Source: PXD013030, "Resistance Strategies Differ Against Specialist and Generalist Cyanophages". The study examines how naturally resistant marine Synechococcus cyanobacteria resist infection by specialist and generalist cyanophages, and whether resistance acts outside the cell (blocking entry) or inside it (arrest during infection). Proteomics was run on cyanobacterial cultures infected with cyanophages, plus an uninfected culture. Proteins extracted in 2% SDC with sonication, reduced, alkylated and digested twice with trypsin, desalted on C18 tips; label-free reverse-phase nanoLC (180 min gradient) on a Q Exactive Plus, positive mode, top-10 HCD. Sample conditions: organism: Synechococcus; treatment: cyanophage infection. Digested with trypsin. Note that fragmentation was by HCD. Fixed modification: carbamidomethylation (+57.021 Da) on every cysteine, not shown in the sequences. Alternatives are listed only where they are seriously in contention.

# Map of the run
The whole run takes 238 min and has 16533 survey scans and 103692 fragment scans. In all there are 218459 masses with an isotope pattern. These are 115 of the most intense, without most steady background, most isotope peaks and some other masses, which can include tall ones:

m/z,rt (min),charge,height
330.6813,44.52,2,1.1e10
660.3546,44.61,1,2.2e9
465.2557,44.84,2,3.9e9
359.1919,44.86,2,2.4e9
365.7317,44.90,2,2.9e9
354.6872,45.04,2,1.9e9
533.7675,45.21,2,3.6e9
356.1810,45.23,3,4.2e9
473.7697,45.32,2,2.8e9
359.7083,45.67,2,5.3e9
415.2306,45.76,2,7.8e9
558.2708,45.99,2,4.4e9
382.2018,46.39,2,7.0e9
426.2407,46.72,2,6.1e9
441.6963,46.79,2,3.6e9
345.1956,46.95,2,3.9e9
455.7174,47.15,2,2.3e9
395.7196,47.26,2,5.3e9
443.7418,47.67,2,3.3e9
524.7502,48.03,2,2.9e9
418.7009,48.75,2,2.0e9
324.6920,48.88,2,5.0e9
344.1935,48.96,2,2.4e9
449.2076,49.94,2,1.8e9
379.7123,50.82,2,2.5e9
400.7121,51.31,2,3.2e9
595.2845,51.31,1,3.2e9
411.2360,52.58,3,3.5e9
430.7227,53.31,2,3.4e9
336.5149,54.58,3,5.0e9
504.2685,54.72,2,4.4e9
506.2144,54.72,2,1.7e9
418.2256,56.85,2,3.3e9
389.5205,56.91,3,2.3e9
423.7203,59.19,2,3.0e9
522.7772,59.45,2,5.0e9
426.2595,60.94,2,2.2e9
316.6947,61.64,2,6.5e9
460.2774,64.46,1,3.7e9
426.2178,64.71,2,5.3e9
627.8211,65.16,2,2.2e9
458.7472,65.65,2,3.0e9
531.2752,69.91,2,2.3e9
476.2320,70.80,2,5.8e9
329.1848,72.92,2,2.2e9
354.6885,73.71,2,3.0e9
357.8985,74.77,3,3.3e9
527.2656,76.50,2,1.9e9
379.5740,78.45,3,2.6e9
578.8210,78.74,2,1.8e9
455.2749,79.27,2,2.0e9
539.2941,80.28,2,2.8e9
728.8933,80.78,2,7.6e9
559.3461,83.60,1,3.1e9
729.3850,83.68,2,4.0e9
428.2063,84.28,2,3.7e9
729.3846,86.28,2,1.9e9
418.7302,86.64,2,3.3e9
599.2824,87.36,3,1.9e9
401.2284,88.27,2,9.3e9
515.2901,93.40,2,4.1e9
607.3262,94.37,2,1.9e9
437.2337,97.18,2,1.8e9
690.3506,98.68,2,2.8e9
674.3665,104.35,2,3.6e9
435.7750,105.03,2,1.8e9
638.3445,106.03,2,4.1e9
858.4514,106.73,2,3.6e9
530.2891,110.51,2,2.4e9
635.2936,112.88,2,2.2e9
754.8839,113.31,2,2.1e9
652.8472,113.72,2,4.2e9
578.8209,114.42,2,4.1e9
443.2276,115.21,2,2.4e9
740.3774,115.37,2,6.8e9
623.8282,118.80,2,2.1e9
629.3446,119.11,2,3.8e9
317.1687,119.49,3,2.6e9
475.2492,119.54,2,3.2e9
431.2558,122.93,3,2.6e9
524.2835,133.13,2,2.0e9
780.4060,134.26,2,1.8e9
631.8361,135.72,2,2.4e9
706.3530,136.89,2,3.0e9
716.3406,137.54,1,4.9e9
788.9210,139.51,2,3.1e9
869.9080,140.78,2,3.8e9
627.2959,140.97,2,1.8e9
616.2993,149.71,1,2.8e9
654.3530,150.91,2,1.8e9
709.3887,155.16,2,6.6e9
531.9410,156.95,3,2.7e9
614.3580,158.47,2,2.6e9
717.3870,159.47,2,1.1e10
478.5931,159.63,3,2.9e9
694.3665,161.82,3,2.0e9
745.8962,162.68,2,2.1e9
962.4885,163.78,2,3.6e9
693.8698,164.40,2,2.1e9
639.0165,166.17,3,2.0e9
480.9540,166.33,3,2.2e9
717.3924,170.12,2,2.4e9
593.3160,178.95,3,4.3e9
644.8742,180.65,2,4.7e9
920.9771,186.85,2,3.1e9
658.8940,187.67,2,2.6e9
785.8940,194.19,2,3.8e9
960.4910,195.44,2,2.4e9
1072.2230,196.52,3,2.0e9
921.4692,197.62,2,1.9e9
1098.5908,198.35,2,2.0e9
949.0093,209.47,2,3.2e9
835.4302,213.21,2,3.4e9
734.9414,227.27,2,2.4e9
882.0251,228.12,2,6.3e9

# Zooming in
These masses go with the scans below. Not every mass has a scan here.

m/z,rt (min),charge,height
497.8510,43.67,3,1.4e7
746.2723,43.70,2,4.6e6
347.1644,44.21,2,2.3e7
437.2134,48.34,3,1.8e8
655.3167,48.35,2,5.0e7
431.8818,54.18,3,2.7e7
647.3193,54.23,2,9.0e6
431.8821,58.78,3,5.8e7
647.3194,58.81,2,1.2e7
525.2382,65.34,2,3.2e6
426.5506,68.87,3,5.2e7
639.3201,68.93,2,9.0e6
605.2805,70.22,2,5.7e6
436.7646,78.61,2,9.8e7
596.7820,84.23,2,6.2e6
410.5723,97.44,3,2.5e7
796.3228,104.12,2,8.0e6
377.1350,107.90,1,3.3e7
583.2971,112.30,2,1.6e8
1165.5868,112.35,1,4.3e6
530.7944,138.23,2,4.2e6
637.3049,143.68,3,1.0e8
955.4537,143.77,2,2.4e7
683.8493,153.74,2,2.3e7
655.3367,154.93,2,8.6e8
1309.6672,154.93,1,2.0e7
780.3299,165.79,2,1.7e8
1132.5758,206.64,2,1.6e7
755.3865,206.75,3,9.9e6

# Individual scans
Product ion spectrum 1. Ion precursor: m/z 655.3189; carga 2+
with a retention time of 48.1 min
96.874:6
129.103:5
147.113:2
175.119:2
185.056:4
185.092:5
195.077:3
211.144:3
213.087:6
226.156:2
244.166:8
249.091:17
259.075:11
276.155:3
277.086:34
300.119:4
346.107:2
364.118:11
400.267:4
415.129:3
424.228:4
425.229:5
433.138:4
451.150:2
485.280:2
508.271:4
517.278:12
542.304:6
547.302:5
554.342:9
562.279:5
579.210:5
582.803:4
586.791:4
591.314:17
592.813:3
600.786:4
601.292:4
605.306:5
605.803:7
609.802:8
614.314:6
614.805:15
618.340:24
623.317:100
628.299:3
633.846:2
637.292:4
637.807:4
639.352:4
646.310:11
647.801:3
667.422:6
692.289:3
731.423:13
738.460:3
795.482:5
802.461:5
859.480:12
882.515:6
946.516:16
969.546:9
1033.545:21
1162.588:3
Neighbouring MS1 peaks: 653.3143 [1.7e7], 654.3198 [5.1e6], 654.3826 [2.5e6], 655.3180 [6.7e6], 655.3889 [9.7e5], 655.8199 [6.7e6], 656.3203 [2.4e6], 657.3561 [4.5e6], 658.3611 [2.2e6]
Top candidate: M[+15.9949]ESSGAIAM[+15.9949]RPK (0.99)
Matched peaks: y1-H2O (129.103); y1 (147.113); b2-CH4SO (213.087); y2-H2O (226.156); y2 (244.166); a2 (249.091); b2-H2O (259.075); b2 (277.086); b3-CH4SO (300.119); b3-H2O (346.107); b3 (364.118); y3 (400.267); b4-H2O (433.138); b4 (451.150); y10-CH4SO^2+ (485.280); y10-H2O^2+ (508.271); y10^2+ (517.278); y4 (547.302); y5-CH4SO (554.342); b6 (579.210); y5 (618.340); prec-CH4SO^2+ (623.317); b7-CH4SO (628.299); prec-H2O^2+ (646.310); y6-CH4SO (667.422); b7 (692.289); y6 (731.423); y7-CH4SO (738.460); y8-CH4SO (795.482); y7 (802.461); y8 (859.480); y9-CH4SO (882.515); y9 (946.516); y10-CH4SO (969.546); y10 (1033.545); y11 (1162.588)

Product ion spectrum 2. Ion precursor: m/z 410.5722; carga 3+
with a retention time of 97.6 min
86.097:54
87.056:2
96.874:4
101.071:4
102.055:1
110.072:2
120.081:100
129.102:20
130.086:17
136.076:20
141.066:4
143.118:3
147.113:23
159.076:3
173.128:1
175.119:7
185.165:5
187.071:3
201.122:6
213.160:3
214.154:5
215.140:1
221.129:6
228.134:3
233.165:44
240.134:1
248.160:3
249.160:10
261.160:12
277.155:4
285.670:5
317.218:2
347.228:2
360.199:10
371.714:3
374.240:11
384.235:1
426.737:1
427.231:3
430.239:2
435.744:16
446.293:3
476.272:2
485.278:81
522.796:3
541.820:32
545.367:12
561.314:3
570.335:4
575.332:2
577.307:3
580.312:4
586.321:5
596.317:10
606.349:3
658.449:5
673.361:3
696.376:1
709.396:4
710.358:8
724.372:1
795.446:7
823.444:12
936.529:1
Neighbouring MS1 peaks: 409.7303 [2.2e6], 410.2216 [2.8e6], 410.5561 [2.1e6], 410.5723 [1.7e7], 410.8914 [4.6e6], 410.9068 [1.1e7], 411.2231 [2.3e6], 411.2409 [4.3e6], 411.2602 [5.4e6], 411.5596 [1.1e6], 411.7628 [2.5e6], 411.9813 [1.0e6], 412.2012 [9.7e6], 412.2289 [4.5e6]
Top candidate: FLVQRPDGGIK (0.99)
Matched peaks: imm L/I (86.097); imm Q (101.071); imm F (120.081); y1-H2O (129.102); y1-NH3 (130.086); y1 (147.113); internal-LV-CO (185.165); internal-LV (213.160); internal-VQ (228.134); a2 (233.165); b2 (261.160); y3 (317.218); y7^2+ (371.714); y4 (374.240); internal-VQR (384.235); y8-H2O^2+ (426.737); y8-NH3^2+ (427.231); y8^2+ (435.744); y9-H2O^2+ (476.272); y9^2+ (485.278); y10^2+ (541.820); y6 (586.321)

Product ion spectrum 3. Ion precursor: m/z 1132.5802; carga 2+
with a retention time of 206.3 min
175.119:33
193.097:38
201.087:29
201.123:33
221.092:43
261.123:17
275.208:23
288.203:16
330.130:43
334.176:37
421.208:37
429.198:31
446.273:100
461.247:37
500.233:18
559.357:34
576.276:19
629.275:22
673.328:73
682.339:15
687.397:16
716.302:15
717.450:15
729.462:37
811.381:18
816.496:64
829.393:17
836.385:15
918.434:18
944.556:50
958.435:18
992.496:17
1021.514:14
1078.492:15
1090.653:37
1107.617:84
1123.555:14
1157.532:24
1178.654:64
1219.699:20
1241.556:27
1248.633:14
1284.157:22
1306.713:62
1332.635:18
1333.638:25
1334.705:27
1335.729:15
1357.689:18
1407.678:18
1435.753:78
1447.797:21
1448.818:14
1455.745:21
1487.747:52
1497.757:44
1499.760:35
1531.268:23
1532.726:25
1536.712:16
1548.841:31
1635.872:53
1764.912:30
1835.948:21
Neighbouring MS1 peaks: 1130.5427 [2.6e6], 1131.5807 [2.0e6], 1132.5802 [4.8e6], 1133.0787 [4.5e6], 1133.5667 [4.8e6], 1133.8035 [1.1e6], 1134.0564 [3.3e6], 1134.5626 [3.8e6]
Top candidate: AEEVAESLEQAYQSGLIGTIR (0.99)
Matched peaks: y1 (175.119); b2 (201.087); internal-SL (201.123); y2 (288.203); b3 (330.130); b4 (429.198); y4 (446.273); b5 (500.233); y5 (559.357); b6 (629.275); y7 (729.462); b8-H2O (811.381); y8 (816.496); b8 (829.393); y9 (944.556); b9 (958.435); y10 (1107.617); b11 (1157.532); y11 (1178.654); y12 (1306.713); y13 (1435.753); y14 (1548.841); y15 (1635.872); y16 (1764.912); y17 (1835.948)

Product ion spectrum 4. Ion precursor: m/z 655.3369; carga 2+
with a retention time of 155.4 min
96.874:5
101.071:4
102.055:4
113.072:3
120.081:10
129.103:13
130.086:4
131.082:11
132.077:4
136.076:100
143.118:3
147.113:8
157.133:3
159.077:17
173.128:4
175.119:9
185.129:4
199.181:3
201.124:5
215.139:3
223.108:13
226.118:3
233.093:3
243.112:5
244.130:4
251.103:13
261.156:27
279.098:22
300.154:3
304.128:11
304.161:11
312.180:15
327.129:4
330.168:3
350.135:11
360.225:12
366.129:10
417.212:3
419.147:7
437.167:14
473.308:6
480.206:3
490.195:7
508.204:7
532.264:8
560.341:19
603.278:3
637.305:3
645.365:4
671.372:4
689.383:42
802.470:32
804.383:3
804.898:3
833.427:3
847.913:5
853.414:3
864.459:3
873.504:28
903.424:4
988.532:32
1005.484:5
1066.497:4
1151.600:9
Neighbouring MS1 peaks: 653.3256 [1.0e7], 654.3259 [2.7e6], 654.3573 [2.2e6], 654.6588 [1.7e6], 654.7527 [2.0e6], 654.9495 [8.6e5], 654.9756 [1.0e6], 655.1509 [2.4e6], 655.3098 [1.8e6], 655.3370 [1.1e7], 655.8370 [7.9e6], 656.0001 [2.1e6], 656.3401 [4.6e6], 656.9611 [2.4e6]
Top candidate: ASYDAIESLVNK (0.99)
Matched peaks: imm E (102.055); y1-H2O (129.103); y1-NH3 (130.086); a2 (131.082); imm Y (136.076); y1 (147.113); internal-AI-CO (157.133); b2 (159.077); internal-SL-CO (173.128); internal-AI (185.129); internal-SL (201.124); internal-SY-CO (223.108); internal-SY-H2O (233.093); y2-NH3 (244.130); internal-SY (251.103); y2 (261.156); internal-YD (279.098); internal-DAI (300.154); b3-H2O (304.128); internal-IES (330.168); internal-YDA (350.135); y3 (360.225); internal-SYD (366.129); b4 (437.167); y4 (473.308); a5 (480.206); b5-H2O (490.195); b5 (508.204); y5 (560.341); b6-H2O (603.278); y6-H2O (671.372); y6 (689.383); y7 (802.470); y8 (873.504); y9 (988.532); y10 (1151.600)

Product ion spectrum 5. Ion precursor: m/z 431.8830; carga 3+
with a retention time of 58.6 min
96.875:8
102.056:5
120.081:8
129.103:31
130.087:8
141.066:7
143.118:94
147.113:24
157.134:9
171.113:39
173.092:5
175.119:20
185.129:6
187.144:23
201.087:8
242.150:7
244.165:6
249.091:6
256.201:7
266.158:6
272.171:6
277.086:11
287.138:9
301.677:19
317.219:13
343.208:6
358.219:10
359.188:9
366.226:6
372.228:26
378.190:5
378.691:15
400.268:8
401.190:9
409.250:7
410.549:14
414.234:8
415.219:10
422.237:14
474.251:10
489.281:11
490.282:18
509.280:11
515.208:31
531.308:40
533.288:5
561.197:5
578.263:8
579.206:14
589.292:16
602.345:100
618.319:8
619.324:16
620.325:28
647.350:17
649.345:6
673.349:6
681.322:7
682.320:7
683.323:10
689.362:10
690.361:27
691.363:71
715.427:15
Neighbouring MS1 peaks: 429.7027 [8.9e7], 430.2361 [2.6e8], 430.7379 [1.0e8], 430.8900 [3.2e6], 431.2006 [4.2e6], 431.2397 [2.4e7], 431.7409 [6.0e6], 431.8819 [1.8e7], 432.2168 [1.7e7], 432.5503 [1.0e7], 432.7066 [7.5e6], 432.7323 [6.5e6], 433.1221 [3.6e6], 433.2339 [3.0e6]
Compared with scan 1, this peptide measures about 16.00 Da lighter. Shared peaks include that scan's b2, b6, y1, y2 and y3. Shifted by that mass, divided by the ion's charge: scan 1's y4 to 531.308, y5 to 602.345, y6 to 715.427, y10^2+ to 509.280.
Top candidate: M[+15.9949]ESSGAIAMRPK (0.99)
Matched peaks: imm E (102.056); y1-H2O (129.103); y1-NH3 (130.087); y1 (147.113); internal-GAI (242.150); y2 (244.165); a2 (249.091); y4^2+ (266.158); b2 (277.086); y5^2+ (301.677); y6^2+ (358.219); internal-AMR (359.188); y3 (400.268); prec-CH4SO^3+ (410.549); y10^2+ (509.280); b6-CH4SO (515.208); y4 (531.308); b6-H2O (561.197); b6 (579.206); y5 (602.345); y6 (715.427)

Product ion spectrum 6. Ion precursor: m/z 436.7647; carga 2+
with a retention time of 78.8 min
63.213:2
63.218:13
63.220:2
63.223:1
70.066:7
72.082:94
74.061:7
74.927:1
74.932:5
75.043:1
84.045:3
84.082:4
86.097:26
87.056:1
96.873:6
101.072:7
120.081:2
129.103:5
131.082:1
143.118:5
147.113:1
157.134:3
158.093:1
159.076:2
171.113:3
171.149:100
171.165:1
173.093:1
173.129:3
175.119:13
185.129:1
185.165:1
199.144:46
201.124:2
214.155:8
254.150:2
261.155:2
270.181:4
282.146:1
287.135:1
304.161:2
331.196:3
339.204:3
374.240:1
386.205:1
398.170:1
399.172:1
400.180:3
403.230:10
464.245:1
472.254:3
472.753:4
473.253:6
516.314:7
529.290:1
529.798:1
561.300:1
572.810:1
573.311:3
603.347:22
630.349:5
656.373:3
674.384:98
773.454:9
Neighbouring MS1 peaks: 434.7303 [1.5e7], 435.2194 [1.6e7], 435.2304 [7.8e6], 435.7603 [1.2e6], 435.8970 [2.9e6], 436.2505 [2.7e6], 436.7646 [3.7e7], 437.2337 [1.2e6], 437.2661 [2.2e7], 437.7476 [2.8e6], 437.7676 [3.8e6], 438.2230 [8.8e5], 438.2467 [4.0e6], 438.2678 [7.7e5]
Top candidate: VVASIVER (0.99)
Matched peaks: imm V (72.082); imm E-H2O (84.045); imm L/I (86.097); internal-AS-CO (131.082); internal-VA-CO (143.118); y1-NH3 (158.093); internal-AS (159.076); internal-VA (171.113); a2 (171.149); internal-SI-CO (173.129); y1 (175.119); b2 (199.144); internal-SI (201.124); b3 (270.181); y2-NH3 (287.135); y2 (304.161); b4-H2O (339.204); y3-NH3 (386.205); y3 (403.230); y4 (516.314); y5 (603.347); y6-H2O (656.373); y6 (674.384); y7 (773.454)

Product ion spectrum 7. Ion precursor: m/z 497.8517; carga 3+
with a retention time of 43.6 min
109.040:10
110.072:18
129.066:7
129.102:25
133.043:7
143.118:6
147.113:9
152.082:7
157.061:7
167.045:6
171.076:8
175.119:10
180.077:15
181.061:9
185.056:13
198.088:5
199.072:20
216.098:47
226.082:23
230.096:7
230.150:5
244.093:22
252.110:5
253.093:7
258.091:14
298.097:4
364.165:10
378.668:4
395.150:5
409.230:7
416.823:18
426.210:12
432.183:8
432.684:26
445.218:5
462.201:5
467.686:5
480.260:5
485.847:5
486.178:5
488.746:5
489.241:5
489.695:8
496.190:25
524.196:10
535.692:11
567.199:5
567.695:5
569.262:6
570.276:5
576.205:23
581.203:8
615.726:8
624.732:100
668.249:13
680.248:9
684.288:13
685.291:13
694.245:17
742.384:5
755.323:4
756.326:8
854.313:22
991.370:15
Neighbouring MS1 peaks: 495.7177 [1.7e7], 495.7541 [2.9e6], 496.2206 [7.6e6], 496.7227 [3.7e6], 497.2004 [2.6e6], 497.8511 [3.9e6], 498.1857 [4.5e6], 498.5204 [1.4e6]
Top candidate: NEPCHGEGSCGCK (0.99)
Matched peaks: imm H (110.072); y1-H2O (129.102); imm C(cam) (133.043); y1 (147.113); a2 (216.098); b2-H2O (226.082); internal-PC-CO (230.096); b2 (244.093); internal-PC (258.091); internal-CH (298.097); y3 (364.165); internal-PCH (395.150); y11^3+ (416.823); y9^2+ (496.190); y4 (524.196); y10-H2O^2+ (567.199); y10-NH3^2+ (567.695); y10^2+ (576.205); y11-H2O^2+ (615.726); y11^2+ (624.732); y6 (668.249); y12-H2O^2+ (680.248); y8 (854.313); y9 (991.370)

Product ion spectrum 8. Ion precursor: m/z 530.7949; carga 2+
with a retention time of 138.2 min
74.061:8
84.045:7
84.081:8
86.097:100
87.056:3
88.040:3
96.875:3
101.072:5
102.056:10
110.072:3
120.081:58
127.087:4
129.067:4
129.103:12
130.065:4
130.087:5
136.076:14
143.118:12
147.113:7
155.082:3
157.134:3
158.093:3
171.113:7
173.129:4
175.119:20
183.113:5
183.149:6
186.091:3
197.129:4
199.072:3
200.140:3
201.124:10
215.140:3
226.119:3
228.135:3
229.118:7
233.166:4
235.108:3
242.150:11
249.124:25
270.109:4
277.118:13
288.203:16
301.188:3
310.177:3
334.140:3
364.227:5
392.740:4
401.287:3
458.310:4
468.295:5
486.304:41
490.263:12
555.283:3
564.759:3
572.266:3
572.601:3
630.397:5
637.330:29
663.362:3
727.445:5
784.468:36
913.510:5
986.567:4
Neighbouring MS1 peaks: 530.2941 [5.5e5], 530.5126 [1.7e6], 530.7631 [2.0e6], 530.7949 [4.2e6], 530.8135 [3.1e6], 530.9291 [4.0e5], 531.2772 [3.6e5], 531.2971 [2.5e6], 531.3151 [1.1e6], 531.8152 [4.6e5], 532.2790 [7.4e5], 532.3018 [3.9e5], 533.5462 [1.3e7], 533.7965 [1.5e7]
Top candidate: FEGPTQLLR (0.99)
Matched peaks: imm T (74.061); imm E-H2O (84.045); imm L/I (86.097); imm Q (101.072); imm E (102.056); imm F (120.081); internal-GP-CO (127.087); internal-GP (155.082); y1-NH3 (158.093); y1 (175.119); internal-QL (242.150); a2 (249.124); b2 (277.118); y2 (288.203); b3 (334.140); y6^2+ (364.227); y7^2+ (392.740); y3 (401.287); y5 (630.397); y6 (727.445); y7 (784.468); y8 (913.510)

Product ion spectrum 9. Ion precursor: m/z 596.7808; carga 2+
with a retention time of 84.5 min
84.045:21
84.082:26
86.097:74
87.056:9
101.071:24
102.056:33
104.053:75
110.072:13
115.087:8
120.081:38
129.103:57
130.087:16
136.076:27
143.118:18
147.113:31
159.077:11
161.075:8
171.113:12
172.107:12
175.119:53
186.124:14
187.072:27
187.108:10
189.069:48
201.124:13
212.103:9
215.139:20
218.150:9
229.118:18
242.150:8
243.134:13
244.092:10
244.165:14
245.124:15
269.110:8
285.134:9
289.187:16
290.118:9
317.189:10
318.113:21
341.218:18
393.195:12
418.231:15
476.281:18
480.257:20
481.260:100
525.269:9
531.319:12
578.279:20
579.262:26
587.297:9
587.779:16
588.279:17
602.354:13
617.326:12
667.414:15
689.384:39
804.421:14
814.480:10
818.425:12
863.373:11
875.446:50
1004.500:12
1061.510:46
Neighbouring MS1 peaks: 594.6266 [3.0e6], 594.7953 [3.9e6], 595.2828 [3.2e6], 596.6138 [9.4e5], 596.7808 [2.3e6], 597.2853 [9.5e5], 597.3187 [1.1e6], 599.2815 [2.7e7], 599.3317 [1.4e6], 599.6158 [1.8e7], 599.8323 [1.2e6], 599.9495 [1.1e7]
Top candidate: MGEGESALEAAK (0.99)
Matched peaks: imm E-H2O (84.045); imm K-NH3 (84.082); imm L/I (86.097); imm E (102.056); imm M (104.053); y1-H2O (129.103); y1-NH3 (130.087); y1 (147.113); a2 (161.075); b2 (189.069); y2-NH3 (201.124); y2 (218.150); internal-GEG (244.092); y3 (289.187); a3 (290.118); b3 (318.113); y4 (418.231); y5 (531.319); prec-H2O^2+ (587.779); prec-H2O^2+ M+1 (588.279); y6 (602.354); y7 (689.384); y8 (818.425); y9 (875.446); y10 (1004.500); y11 (1061.510)

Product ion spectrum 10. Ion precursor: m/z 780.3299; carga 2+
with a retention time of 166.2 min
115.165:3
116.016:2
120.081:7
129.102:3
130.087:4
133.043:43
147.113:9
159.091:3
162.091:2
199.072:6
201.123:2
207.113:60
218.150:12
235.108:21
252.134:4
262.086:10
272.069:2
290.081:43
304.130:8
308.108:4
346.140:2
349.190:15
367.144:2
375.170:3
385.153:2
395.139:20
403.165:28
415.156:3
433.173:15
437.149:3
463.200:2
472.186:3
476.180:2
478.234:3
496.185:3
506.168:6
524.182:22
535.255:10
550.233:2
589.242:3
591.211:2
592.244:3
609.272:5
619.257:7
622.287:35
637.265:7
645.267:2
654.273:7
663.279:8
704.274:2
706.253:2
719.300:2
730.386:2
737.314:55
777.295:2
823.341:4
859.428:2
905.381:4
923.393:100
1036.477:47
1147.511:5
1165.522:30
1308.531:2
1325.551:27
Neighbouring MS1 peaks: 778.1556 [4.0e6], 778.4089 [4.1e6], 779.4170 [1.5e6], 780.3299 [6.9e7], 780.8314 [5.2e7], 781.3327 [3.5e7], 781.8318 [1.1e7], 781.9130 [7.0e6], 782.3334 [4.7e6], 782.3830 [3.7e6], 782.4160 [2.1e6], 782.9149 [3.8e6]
Top candidate: SFCELWDSGEMAK (0.99)
Matched peaks: imm F (120.081); y1-H2O (129.102); y1-NH3 (130.087); imm C(cam) (133.043); y1 (147.113); imm W (159.091); y2-NH3 (201.123); a2 (207.113); y2 (218.150); b2 (235.108); internal-CE-CO (262.086); internal-CE-H2O (272.069); internal-CE (290.081); internal-FC (308.108); y3 (349.190); a3 (367.144); internal-CEL-H2O (385.153); b3 (395.139); internal-CEL (403.165); internal-FCE (437.149); y4 (478.234); a4 (496.185); b4-H2O (506.168); b4 (524.182); y5 (535.255); internal-FCEL (550.233); internal-CELW (589.242); a5 (609.272); b5-H2O (619.257); y6 (622.287); b5 (637.265); y11-H2O^2+ (654.273); y11^2+ (663.279); y7-H2O (719.300); y7 (737.314); b6 (823.341); y8-H2O (905.381); y8 (923.393); y9 (1036.477); y10-H2O (1147.511); y10 (1165.522); y11-NH3 (1308.531); y11 (1325.551)

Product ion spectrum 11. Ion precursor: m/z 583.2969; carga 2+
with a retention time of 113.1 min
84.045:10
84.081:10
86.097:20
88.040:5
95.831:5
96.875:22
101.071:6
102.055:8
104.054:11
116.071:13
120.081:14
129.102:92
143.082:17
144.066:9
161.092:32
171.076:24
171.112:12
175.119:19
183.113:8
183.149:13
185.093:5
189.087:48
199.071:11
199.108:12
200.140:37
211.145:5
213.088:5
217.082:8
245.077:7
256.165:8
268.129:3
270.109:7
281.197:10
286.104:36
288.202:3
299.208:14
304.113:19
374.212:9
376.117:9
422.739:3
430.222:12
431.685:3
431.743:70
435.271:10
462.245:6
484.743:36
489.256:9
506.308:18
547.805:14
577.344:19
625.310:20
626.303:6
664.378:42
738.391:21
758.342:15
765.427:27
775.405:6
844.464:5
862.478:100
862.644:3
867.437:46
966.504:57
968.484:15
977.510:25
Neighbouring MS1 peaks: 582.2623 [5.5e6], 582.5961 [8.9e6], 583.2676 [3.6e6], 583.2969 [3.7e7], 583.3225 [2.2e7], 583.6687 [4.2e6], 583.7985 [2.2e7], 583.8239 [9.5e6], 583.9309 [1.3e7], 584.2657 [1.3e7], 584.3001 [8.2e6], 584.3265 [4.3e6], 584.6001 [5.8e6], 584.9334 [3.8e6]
Top candidate: TSDPTSAAFLR (0.99)
Matched peaks: imm L/I (86.097); imm D (88.040); imm F (120.081); internal-AA (143.082); a2 (161.092); b2-H2O (171.076); internal-PT-CO (171.112); y1 (175.119); internal-DP-CO (185.093); b2 (189.087); internal-PT (199.108); internal-DP (213.088); b3-H2O (286.104); y2 (288.202); b3 (304.113); y7-H2O^2+ (374.212); y8-H2O^2+ (422.739); y8^2+ (431.743); y3 (435.271); y9^2+ (489.256); y4 (506.308); y5 (577.344); y6 (664.378); y7 (765.427); y8-H2O (844.464); y8 (862.478); y9 (977.510)

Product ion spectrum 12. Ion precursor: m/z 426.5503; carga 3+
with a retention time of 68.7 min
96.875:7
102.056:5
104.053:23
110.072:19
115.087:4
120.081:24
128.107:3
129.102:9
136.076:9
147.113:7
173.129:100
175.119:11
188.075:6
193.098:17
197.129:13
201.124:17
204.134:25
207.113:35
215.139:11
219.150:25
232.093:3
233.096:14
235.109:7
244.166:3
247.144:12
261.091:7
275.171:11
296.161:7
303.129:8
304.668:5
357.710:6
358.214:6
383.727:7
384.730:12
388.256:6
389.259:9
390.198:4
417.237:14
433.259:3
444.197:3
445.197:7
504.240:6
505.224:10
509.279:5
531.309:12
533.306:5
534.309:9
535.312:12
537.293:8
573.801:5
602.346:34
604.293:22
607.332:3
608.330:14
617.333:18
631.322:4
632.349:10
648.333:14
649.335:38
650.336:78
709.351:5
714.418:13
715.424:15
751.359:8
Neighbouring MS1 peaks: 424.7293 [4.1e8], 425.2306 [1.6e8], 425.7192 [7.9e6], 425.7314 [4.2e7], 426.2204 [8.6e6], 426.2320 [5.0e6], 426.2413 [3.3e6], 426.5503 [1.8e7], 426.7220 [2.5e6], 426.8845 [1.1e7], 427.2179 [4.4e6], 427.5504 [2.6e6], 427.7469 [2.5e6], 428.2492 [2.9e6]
Relative to scan 5, the neutral mass is about 16.00 Da lighter. Shared peaks include that scan's y1, y2, y4, y5, y6 and y10^2+. Shifted by that mass: scan 5's b2 to 261.091.
Top candidate: MESSGAIAMRPK (0.99)
Matched peaks: imm E (102.056); imm M (104.053); y1-H2O (129.102); y1 (147.113); a2 (233.096); y2 (244.166); b2 (261.091); y10^2+ (509.279); y4 (531.309); y11^2+ (573.801); y5 (602.346); y6 (715.424)

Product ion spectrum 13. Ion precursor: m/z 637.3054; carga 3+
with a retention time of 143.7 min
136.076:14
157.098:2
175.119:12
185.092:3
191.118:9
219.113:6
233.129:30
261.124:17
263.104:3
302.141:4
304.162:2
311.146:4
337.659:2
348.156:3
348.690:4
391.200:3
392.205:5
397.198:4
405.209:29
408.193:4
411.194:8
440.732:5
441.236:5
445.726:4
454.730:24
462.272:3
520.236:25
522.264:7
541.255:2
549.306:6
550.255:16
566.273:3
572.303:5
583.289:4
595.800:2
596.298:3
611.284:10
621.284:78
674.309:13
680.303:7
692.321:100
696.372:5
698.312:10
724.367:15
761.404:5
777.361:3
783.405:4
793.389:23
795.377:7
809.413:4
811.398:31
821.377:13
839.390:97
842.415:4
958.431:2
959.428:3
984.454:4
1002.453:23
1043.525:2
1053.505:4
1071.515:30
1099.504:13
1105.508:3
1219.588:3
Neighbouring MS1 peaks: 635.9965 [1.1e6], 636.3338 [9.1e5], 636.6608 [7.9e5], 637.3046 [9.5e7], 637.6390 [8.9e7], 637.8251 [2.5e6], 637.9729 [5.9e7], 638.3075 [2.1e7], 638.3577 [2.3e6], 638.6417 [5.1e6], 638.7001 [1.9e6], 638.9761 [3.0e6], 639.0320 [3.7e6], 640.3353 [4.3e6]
Top candidate: FDKGYISPYFATDTER (0.99)
Matched peaks: imm Y (136.076); internal-SP-CO (157.098); y1 (175.119); internal-SP (185.092); internal-FA-CO (191.118); internal-FA (219.113); internal-PY-CO (233.129); internal-PY (261.124); b2 (263.104); y5-H2O^2+ (302.141); y2 (304.162); y5^2+ (311.146); y6-H2O^2+ (337.659); internal-SPY (348.156); b3 (391.200); b7-H2O^2+ (397.198); y3 (405.209); internal-PYF (408.193); y7-H2O^2+ (411.194); b8-H2O^2+ (445.726); b8^2+ (454.730); internal-KGYI (462.272); y4 (520.236); y9-H2O^2+ (541.255); y9^2+ (550.255); a5 (583.289); b5 (611.284); y5 (621.284); y6-H2O (674.309); y6 (692.321); a6 (696.372); b6 (724.367); a7 (783.405); b7-H2O (793.389); b7 (811.398); y7-H2O (821.377); y7 (839.390); y8 (1002.453); a9 (1043.525); b9-H2O (1053.505); b9 (1071.515); y9 (1099.504)

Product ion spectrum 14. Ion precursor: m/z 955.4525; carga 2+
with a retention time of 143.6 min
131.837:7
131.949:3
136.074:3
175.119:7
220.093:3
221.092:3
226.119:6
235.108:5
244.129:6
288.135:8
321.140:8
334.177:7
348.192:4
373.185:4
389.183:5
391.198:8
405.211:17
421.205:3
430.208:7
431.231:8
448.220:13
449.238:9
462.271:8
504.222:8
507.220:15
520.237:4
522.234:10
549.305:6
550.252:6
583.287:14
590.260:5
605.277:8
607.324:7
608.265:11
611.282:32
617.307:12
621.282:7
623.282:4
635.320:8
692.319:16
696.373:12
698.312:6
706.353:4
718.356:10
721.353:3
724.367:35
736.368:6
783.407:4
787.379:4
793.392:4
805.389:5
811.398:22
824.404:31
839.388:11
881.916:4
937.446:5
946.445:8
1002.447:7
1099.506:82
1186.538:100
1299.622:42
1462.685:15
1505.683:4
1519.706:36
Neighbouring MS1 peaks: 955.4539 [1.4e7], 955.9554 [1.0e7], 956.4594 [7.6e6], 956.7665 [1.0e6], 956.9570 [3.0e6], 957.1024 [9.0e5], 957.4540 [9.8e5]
Same neutral mass as scan 13, in a different charge state and at about the same time. Shared peaks include scan 13's y3, y4, y5, y6, y7, y8, y9 and y9^2+.
Top candidate: FDKGYISPYFATDTER (0.99)
Matched peaks: imm Y (136.074); y1 (175.119); internal-GY (221.092); a2 (235.108); internal-DK (244.129); internal-GYI (334.177); b3-H2O (373.185); b3 (391.198); y3 (405.211); internal-GYIS (421.205); b4-H2O (430.208); b4 (448.220); internal-KGYI (462.271); y4 (520.237); y9^2+ (550.252); a5 (583.287); b5 (611.282); y5 (621.282); y6 (692.319); a6 (696.373); b6-H2O (706.353); b6 (724.367); a7 (783.407); b7-H2O (793.392); b7 (811.398); y14^2+ (824.404); y7 (839.388); y15^2+ (881.916); prec-H2O^2+ (946.445); y8 (1002.447); y9 (1099.506); y10 (1186.538); y11 (1299.622); y12 (1462.685); b13 (1505.683); y13 (1519.706)

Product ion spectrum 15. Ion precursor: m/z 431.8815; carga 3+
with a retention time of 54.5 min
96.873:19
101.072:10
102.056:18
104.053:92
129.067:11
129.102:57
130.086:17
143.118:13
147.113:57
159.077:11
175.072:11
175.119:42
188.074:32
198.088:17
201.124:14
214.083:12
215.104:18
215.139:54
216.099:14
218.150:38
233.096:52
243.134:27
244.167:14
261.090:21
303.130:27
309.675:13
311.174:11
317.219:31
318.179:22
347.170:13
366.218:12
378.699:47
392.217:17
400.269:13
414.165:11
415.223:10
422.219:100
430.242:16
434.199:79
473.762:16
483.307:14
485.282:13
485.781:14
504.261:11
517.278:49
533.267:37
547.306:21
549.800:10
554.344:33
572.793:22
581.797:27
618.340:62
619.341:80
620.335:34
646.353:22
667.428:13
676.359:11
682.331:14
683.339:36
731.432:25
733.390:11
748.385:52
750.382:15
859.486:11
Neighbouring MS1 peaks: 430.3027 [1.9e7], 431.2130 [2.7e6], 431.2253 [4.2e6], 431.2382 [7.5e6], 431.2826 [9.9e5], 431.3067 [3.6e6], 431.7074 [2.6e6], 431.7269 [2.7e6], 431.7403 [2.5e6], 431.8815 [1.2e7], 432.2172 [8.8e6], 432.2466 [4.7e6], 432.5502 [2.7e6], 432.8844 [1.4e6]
The same precursor as scan 5, but 4 min earlier. A modification may sit on another residue here, which would move the fragments between the two sites. Recurring here: scan 5's y1, y2 and y3.
Top candidate: MESSGAIAM[+15.9949]RPK (0.99)
Matched peaks: imm E (102.056); imm M (104.053); y1-H2O (129.102); y1-NH3 (130.086); y1 (147.113); internal-SGA-H2O (198.088); internal-SGA (216.099); a2 (233.096); y2 (244.167); b2 (261.090); internal-SSGA (303.130); y5^2+ (309.675); y6^2+ (366.218); y3 (400.269); y8^2+ (430.242); y9^2+ (473.762); y4-CH4SO (483.307); y10-CH4SO^2+ (485.282); y10-CH4SO^2+ M+1 (485.781); y10^2+ (517.278); y4 (547.306); y11-CH4SO^2+ (549.800); y5-CH4SO (554.344); y11-H2O^2+ (572.793); y11^2+ (581.797); y5 (618.340); y6-CH4SO (667.428); y6 (731.432); y8 (859.486)

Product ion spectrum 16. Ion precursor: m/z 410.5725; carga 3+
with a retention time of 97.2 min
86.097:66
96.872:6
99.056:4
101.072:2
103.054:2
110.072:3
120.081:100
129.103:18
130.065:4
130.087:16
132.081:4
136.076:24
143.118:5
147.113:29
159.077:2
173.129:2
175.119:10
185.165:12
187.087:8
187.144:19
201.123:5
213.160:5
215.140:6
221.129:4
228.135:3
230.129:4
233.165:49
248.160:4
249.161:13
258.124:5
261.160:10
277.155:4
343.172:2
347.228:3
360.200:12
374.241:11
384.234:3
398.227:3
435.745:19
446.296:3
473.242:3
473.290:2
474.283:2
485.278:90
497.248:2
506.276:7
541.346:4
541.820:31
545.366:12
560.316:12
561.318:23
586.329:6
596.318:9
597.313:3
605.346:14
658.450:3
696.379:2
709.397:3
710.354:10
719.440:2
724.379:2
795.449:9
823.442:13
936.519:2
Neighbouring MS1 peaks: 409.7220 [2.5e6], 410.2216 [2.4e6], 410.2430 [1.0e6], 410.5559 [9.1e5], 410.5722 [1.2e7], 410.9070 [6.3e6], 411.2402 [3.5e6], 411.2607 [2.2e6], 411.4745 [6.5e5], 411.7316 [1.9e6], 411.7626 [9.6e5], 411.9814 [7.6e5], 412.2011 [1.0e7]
Same precursor as scan 2 and at about the same time. Recurring here: scan 2's b2, y1, y4, y8^2+, y9^2+ and y10^2+.
Top candidate: FLVQRPDGGIK (0.99)
Matched peaks: imm L/I (86.097); imm Q (101.072); imm F (120.081); y1-H2O (129.103); y1-NH3 (130.087); y1 (147.113); internal-LV-CO (185.165); internal-LV (213.160); internal-VQ (228.135); a2 (233.165); b2 (261.160); y4 (374.241); internal-VQR (384.234); y8^2+ (435.745); y9^2+ (485.278); internal-QRPD (497.248); y10^2+ (541.820)

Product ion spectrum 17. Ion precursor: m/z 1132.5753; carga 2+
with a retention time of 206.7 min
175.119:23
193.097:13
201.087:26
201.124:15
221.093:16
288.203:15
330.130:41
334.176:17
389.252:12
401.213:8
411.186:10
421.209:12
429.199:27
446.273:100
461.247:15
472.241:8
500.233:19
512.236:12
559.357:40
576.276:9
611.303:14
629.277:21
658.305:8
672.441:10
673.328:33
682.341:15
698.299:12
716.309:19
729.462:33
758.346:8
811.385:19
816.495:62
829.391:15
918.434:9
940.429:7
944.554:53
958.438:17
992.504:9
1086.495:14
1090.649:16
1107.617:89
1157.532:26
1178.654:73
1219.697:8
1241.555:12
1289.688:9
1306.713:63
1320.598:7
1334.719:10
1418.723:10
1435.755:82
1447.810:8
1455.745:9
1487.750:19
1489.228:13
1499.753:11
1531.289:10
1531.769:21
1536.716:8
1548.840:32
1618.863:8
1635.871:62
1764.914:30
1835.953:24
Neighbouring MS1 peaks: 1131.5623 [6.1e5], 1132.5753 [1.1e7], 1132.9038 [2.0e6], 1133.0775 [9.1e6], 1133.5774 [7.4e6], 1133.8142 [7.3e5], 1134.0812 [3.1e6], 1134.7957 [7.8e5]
Same precursor as scan 3 and at about the same time. The peaks in common include that scan's y10, y11, y12, y13, y14, y15, y16 and y17.
Top candidate: AEEVAESLEQAYQSGLIGTIR (0.99)
Matched peaks: y1 (175.119); b2 (201.087); internal-SL (201.124); y2 (288.203); b3 (330.130); y3 (389.252); b4-H2O (411.186); b4 (429.199); y4 (446.273); a5 (472.241); b5 (500.233); y5 (559.357); b6 (629.277); y6 (672.441); b7-H2O (698.299); b7 (716.309); y7 (729.462); b8-H2O (811.385); y8 (816.495); b8 (829.391); b9-H2O (940.429); y9 (944.554); b9 (958.438); b10 (1086.495); y10 (1107.617); b11 (1157.532); y11 (1178.654); y12-NH3 (1289.688); y12 (1306.713); b12 (1320.598); y13-NH3 (1418.723); y13 (1435.755); y14 (1548.840); y15 (1635.871); y16 (1764.914); y17 (1835.953)

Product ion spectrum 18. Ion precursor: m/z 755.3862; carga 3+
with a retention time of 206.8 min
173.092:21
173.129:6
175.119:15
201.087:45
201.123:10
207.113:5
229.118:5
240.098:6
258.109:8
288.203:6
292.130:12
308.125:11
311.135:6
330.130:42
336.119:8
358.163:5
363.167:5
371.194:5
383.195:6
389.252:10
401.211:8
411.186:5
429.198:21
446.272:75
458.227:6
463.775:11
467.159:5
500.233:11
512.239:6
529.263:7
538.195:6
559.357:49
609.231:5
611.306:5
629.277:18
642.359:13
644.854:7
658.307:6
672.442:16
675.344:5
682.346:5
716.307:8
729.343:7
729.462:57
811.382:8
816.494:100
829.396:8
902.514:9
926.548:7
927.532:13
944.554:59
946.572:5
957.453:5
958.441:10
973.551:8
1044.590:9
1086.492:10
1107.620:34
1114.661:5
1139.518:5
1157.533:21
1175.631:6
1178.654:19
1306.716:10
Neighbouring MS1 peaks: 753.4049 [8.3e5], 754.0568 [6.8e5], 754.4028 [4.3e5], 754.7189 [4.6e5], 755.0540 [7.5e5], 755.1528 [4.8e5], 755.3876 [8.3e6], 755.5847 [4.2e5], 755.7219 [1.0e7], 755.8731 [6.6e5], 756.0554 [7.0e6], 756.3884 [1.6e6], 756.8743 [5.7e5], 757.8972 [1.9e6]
The same neutral mass as scan 17, at another charge and at about the same time. Recurring here: scan 17's y5, y6, y7, y8, y9, y10, y11 and y12.
Top candidate: AEEVAESLEQAYQSGLIGTIR (0.99)
Matched peaks: a2 (173.092); internal-SL-CO (173.129); y1 (175.119); b2 (201.087); internal-SL (201.123); internal-EV (229.118); internal-EQ-H2O (240.098); internal-EQ (258.109); y2 (288.203); internal-YQ (292.130); b3 (330.130); internal-EEV (358.163); internal-QAY (363.167); internal-LEQ (371.194); y3 (389.252); b4-H2O (411.186); b4 (429.198); y4 (446.272); internal-SLEQ (458.227); y9-H2O^2+ (463.775); b5 (500.233); y5 (559.357); b6 (629.277); y12-H2O^2+ (644.854); y6 (672.442); b7 (716.307); y7 (729.462); b8-H2O (811.382); y8 (816.494); b8 (829.396); y9-H2O (926.548); y9-NH3 (927.532); y9 (944.554); b9 (958.441); b10 (1086.492); y10 (1107.620); b11-H2O (1139.518); b11 (1157.533); y11 (1178.654); y12 (1306.716)

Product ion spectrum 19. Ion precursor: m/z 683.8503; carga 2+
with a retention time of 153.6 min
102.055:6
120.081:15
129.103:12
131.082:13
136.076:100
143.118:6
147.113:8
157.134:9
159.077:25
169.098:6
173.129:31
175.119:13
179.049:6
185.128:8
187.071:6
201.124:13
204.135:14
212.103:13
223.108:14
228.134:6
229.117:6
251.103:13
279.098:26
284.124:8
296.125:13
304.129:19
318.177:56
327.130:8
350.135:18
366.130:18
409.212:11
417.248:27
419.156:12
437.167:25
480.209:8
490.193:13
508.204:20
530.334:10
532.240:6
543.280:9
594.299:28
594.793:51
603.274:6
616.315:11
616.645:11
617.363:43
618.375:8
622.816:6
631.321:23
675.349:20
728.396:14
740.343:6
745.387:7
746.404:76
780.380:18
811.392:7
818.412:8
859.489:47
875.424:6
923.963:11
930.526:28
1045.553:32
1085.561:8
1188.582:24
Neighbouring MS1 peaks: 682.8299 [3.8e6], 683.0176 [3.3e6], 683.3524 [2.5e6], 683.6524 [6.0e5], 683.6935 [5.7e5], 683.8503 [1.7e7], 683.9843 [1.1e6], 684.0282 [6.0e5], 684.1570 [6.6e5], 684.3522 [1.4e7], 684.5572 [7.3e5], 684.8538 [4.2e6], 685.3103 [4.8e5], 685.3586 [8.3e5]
Top candidate: not identified

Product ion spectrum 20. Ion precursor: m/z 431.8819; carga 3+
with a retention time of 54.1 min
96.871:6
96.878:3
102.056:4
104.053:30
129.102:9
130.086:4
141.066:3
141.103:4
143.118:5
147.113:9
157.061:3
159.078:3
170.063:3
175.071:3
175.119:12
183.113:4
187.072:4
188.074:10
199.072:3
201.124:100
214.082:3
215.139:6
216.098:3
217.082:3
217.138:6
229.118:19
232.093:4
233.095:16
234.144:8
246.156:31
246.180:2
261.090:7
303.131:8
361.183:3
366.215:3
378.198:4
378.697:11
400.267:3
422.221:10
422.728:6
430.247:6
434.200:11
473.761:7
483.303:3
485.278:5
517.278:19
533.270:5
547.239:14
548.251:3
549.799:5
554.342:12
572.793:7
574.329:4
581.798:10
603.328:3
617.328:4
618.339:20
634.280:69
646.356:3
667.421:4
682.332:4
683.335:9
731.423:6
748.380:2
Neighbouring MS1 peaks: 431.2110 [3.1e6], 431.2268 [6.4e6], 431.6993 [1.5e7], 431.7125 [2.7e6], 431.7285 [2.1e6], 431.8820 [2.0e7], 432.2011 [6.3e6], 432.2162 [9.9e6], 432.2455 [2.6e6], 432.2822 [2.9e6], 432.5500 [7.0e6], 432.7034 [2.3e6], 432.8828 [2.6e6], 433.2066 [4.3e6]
The same precursor as scan 15 and at about the same time. Recurring here: that scan's y3, y5, y6, y6^2+, y8^2+, y9^2+, y10^2+ and y11^2+.
Top candidate: MESSGAIAM[+15.9949]RPK (0.99)
Matched peaks: imm E (102.056); imm M (104.053); y1-H2O (129.102); y1-NH3 (130.086); y1 (147.113); internal-SSG-H2O (214.082); internal-SGA (216.098); internal-SSG (232.093); a2 (233.095); b2 (261.090); internal-SSGA (303.131); y6^2+ (366.215); y3 (400.267); y8^2+ (430.247); y9^2+ (473.761); y4-CH4SO (483.303); y10-CH4SO^2+ (485.278); y10^2+ (517.278); y11-CH4SO^2+ (549.799); y5-CH4SO (554.342); y11-H2O^2+ (572.793); y11^2+ (581.798); y5 (618.339); y6-CH4SO (667.421); y6 (731.423)

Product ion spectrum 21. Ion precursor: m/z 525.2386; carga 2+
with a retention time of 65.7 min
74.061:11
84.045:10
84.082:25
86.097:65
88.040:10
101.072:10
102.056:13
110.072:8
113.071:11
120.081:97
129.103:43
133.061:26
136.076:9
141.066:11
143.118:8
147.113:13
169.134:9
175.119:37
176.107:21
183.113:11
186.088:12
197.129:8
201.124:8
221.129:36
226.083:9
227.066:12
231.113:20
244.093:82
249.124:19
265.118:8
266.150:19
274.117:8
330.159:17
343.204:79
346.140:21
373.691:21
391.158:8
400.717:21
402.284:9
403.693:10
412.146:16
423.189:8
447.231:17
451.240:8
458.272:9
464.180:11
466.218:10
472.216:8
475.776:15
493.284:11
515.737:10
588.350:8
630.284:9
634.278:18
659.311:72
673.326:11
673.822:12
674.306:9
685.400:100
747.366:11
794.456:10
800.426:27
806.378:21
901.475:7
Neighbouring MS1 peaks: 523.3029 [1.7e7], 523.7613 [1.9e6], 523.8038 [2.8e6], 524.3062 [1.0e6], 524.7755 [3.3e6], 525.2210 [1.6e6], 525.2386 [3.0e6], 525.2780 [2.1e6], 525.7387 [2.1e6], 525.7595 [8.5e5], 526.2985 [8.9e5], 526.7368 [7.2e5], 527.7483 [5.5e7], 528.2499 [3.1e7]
Top candidate: DQFPDGSQR (0.95)
Matched peaks: imm Q-NH3 (84.045); a1 (88.040); imm Q (101.072); imm F (120.081); y1 (175.119); b2-H2O (226.083); b2-NH3 (227.066); b2 (244.093); y6^2+ (330.159); b3 (391.158); y7^2+ (403.693); y4 (447.231); y6 (659.311); y7 (806.378)
Probable co-eluting peptide: FTDPADVKR [z=2] - b2 (249.124); y3 (402.284); y5 (588.350); y6 (685.400); y7 (800.426); y8 (901.475)

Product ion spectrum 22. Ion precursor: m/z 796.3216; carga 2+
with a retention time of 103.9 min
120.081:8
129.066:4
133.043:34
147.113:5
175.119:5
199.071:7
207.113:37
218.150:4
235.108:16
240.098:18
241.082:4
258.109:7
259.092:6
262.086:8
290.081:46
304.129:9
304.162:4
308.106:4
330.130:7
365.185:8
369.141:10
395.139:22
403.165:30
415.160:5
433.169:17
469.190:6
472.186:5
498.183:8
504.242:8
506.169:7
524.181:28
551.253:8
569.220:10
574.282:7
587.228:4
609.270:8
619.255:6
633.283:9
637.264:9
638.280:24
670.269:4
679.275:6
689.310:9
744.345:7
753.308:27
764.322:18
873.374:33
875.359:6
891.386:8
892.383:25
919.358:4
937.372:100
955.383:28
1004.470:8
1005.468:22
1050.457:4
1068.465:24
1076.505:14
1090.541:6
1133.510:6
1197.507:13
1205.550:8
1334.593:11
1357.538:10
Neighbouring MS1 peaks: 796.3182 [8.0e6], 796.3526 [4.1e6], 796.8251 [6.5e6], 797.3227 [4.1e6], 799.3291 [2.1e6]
Relative to scan 10, this peptide measures about 31.98 Da heavier. Shared peaks include scan 10's b2, b3, b4, b5, y1 and y2. Moved by the same mass, divided by the ion's charge: that scan's y8 to 955.383, y9 to 1068.465, y10 to 1197.507, y11 to 1357.538, y11^2+ to 679.275.
Top candidate: SFCELW[+15.9949]DSGEM[+15.9949]AK (0.90)
Matched peaks: imm F (120.081); imm C(cam) (133.043); y1 (147.113); a2 (207.113); y2 (218.150); b2 (235.108); internal-CE-CO (262.086); internal-CE (290.081); internal-FC (308.106); y3 (365.185); b3 (395.139); internal-CEL (403.165); y8-H2O^2+ (469.190); b4-H2O (506.169); b4 (524.181); y5 (551.253); y6-CH4SO (574.282); a5 (609.270); b5-H2O (619.255); b5 (637.264); y6 (638.280); y11-H2O^2+ (670.269); y11^2+ (679.275); y7-CH4SO (689.310); y7 (753.308); prec-CH4SO^2+ (764.322); y8-CH4SO (891.386); y8-H2O (937.372); y8 (955.383); y9-CH4SO (1004.470); y9-H2O (1050.457); y9 (1068.465); y10-CH4SO (1133.510); y10 (1197.507); y11 (1357.538)

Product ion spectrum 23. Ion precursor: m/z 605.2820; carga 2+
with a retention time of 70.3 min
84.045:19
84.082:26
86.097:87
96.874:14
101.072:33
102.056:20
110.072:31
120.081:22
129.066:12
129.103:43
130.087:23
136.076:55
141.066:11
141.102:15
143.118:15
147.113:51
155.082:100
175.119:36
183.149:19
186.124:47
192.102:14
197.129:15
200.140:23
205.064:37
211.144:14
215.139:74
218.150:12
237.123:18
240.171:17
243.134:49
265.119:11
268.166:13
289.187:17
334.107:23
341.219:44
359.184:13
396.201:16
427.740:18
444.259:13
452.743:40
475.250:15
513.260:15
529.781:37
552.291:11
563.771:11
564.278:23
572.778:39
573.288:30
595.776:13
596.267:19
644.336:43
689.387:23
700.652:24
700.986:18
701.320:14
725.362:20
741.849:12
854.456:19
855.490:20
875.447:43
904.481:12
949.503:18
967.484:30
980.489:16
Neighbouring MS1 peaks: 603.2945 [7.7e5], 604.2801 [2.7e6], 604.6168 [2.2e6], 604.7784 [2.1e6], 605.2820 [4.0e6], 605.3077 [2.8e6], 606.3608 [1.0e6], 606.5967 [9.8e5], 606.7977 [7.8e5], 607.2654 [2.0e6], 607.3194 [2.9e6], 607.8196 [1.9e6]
Top candidate: M[+15.9949]GEGESALEAAK selected as M+1 (0.99)
Matched peaks: imm E-H2O (84.045); imm K-NH3 (84.082); imm L/I (86.097); imm E (102.056); y1-H2O (129.103); y1-NH3 (130.087); b2-CH4SO (141.066); y1 (147.113); y2-H2O (200.140); b2 (205.064); y2 (218.150); y3 (289.187); b3 (334.107); prec-CH4SO^2+ (572.778); prec-H2O^2+ (595.776); prec-NH3^2+ (596.267); y7 (689.387); y9 (875.447)

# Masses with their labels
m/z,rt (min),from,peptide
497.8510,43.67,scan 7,NEPCHGEGSCGCK
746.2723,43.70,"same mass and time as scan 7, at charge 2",NEPCHGEGSCGCK
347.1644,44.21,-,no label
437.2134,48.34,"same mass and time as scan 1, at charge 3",M[+15.9949]ESSGAIAM[+15.9949]RPK
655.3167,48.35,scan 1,M[+15.9949]ESSGAIAM[+15.9949]RPK
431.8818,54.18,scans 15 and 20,MESSGAIAM[+15.9949]RPK
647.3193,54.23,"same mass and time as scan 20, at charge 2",MESSGAIAM[+15.9949]RPK
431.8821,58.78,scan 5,M[+15.9949]ESSGAIAMRPK
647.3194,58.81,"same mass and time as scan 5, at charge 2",M[+15.9949]ESSGAIAMRPK
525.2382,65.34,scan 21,DQFPDGSQR
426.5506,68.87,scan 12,MESSGAIAMRPK
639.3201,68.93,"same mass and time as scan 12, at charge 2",MESSGAIAMRPK
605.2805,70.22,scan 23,M[+15.9949]GEGESALEAAK selected as M+1
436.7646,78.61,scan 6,VVASIVER
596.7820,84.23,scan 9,MGEGESALEAAK
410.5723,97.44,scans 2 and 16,FLVQRPDGGIK
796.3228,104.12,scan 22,SFCELW[+15.9949]DSGEM[+15.9949]AK
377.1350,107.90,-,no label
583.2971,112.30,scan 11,TSDPTSAAFLR
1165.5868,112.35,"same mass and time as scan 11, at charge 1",TSDPTSAAFLR
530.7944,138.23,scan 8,FEGPTQLLR
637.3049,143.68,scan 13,FDKGYISPYFATDTER
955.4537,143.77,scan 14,FDKGYISPYFATDTER
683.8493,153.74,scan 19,no label
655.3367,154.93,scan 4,ASYDAIESLVNK
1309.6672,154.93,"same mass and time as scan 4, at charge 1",ASYDAIESLVNK
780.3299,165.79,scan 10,SFCELWDSGEMAK
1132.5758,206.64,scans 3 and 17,AEEVAESLEQAYQSGLIGTIR
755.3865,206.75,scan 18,AEEVAESLEQAYQSGLIGTIR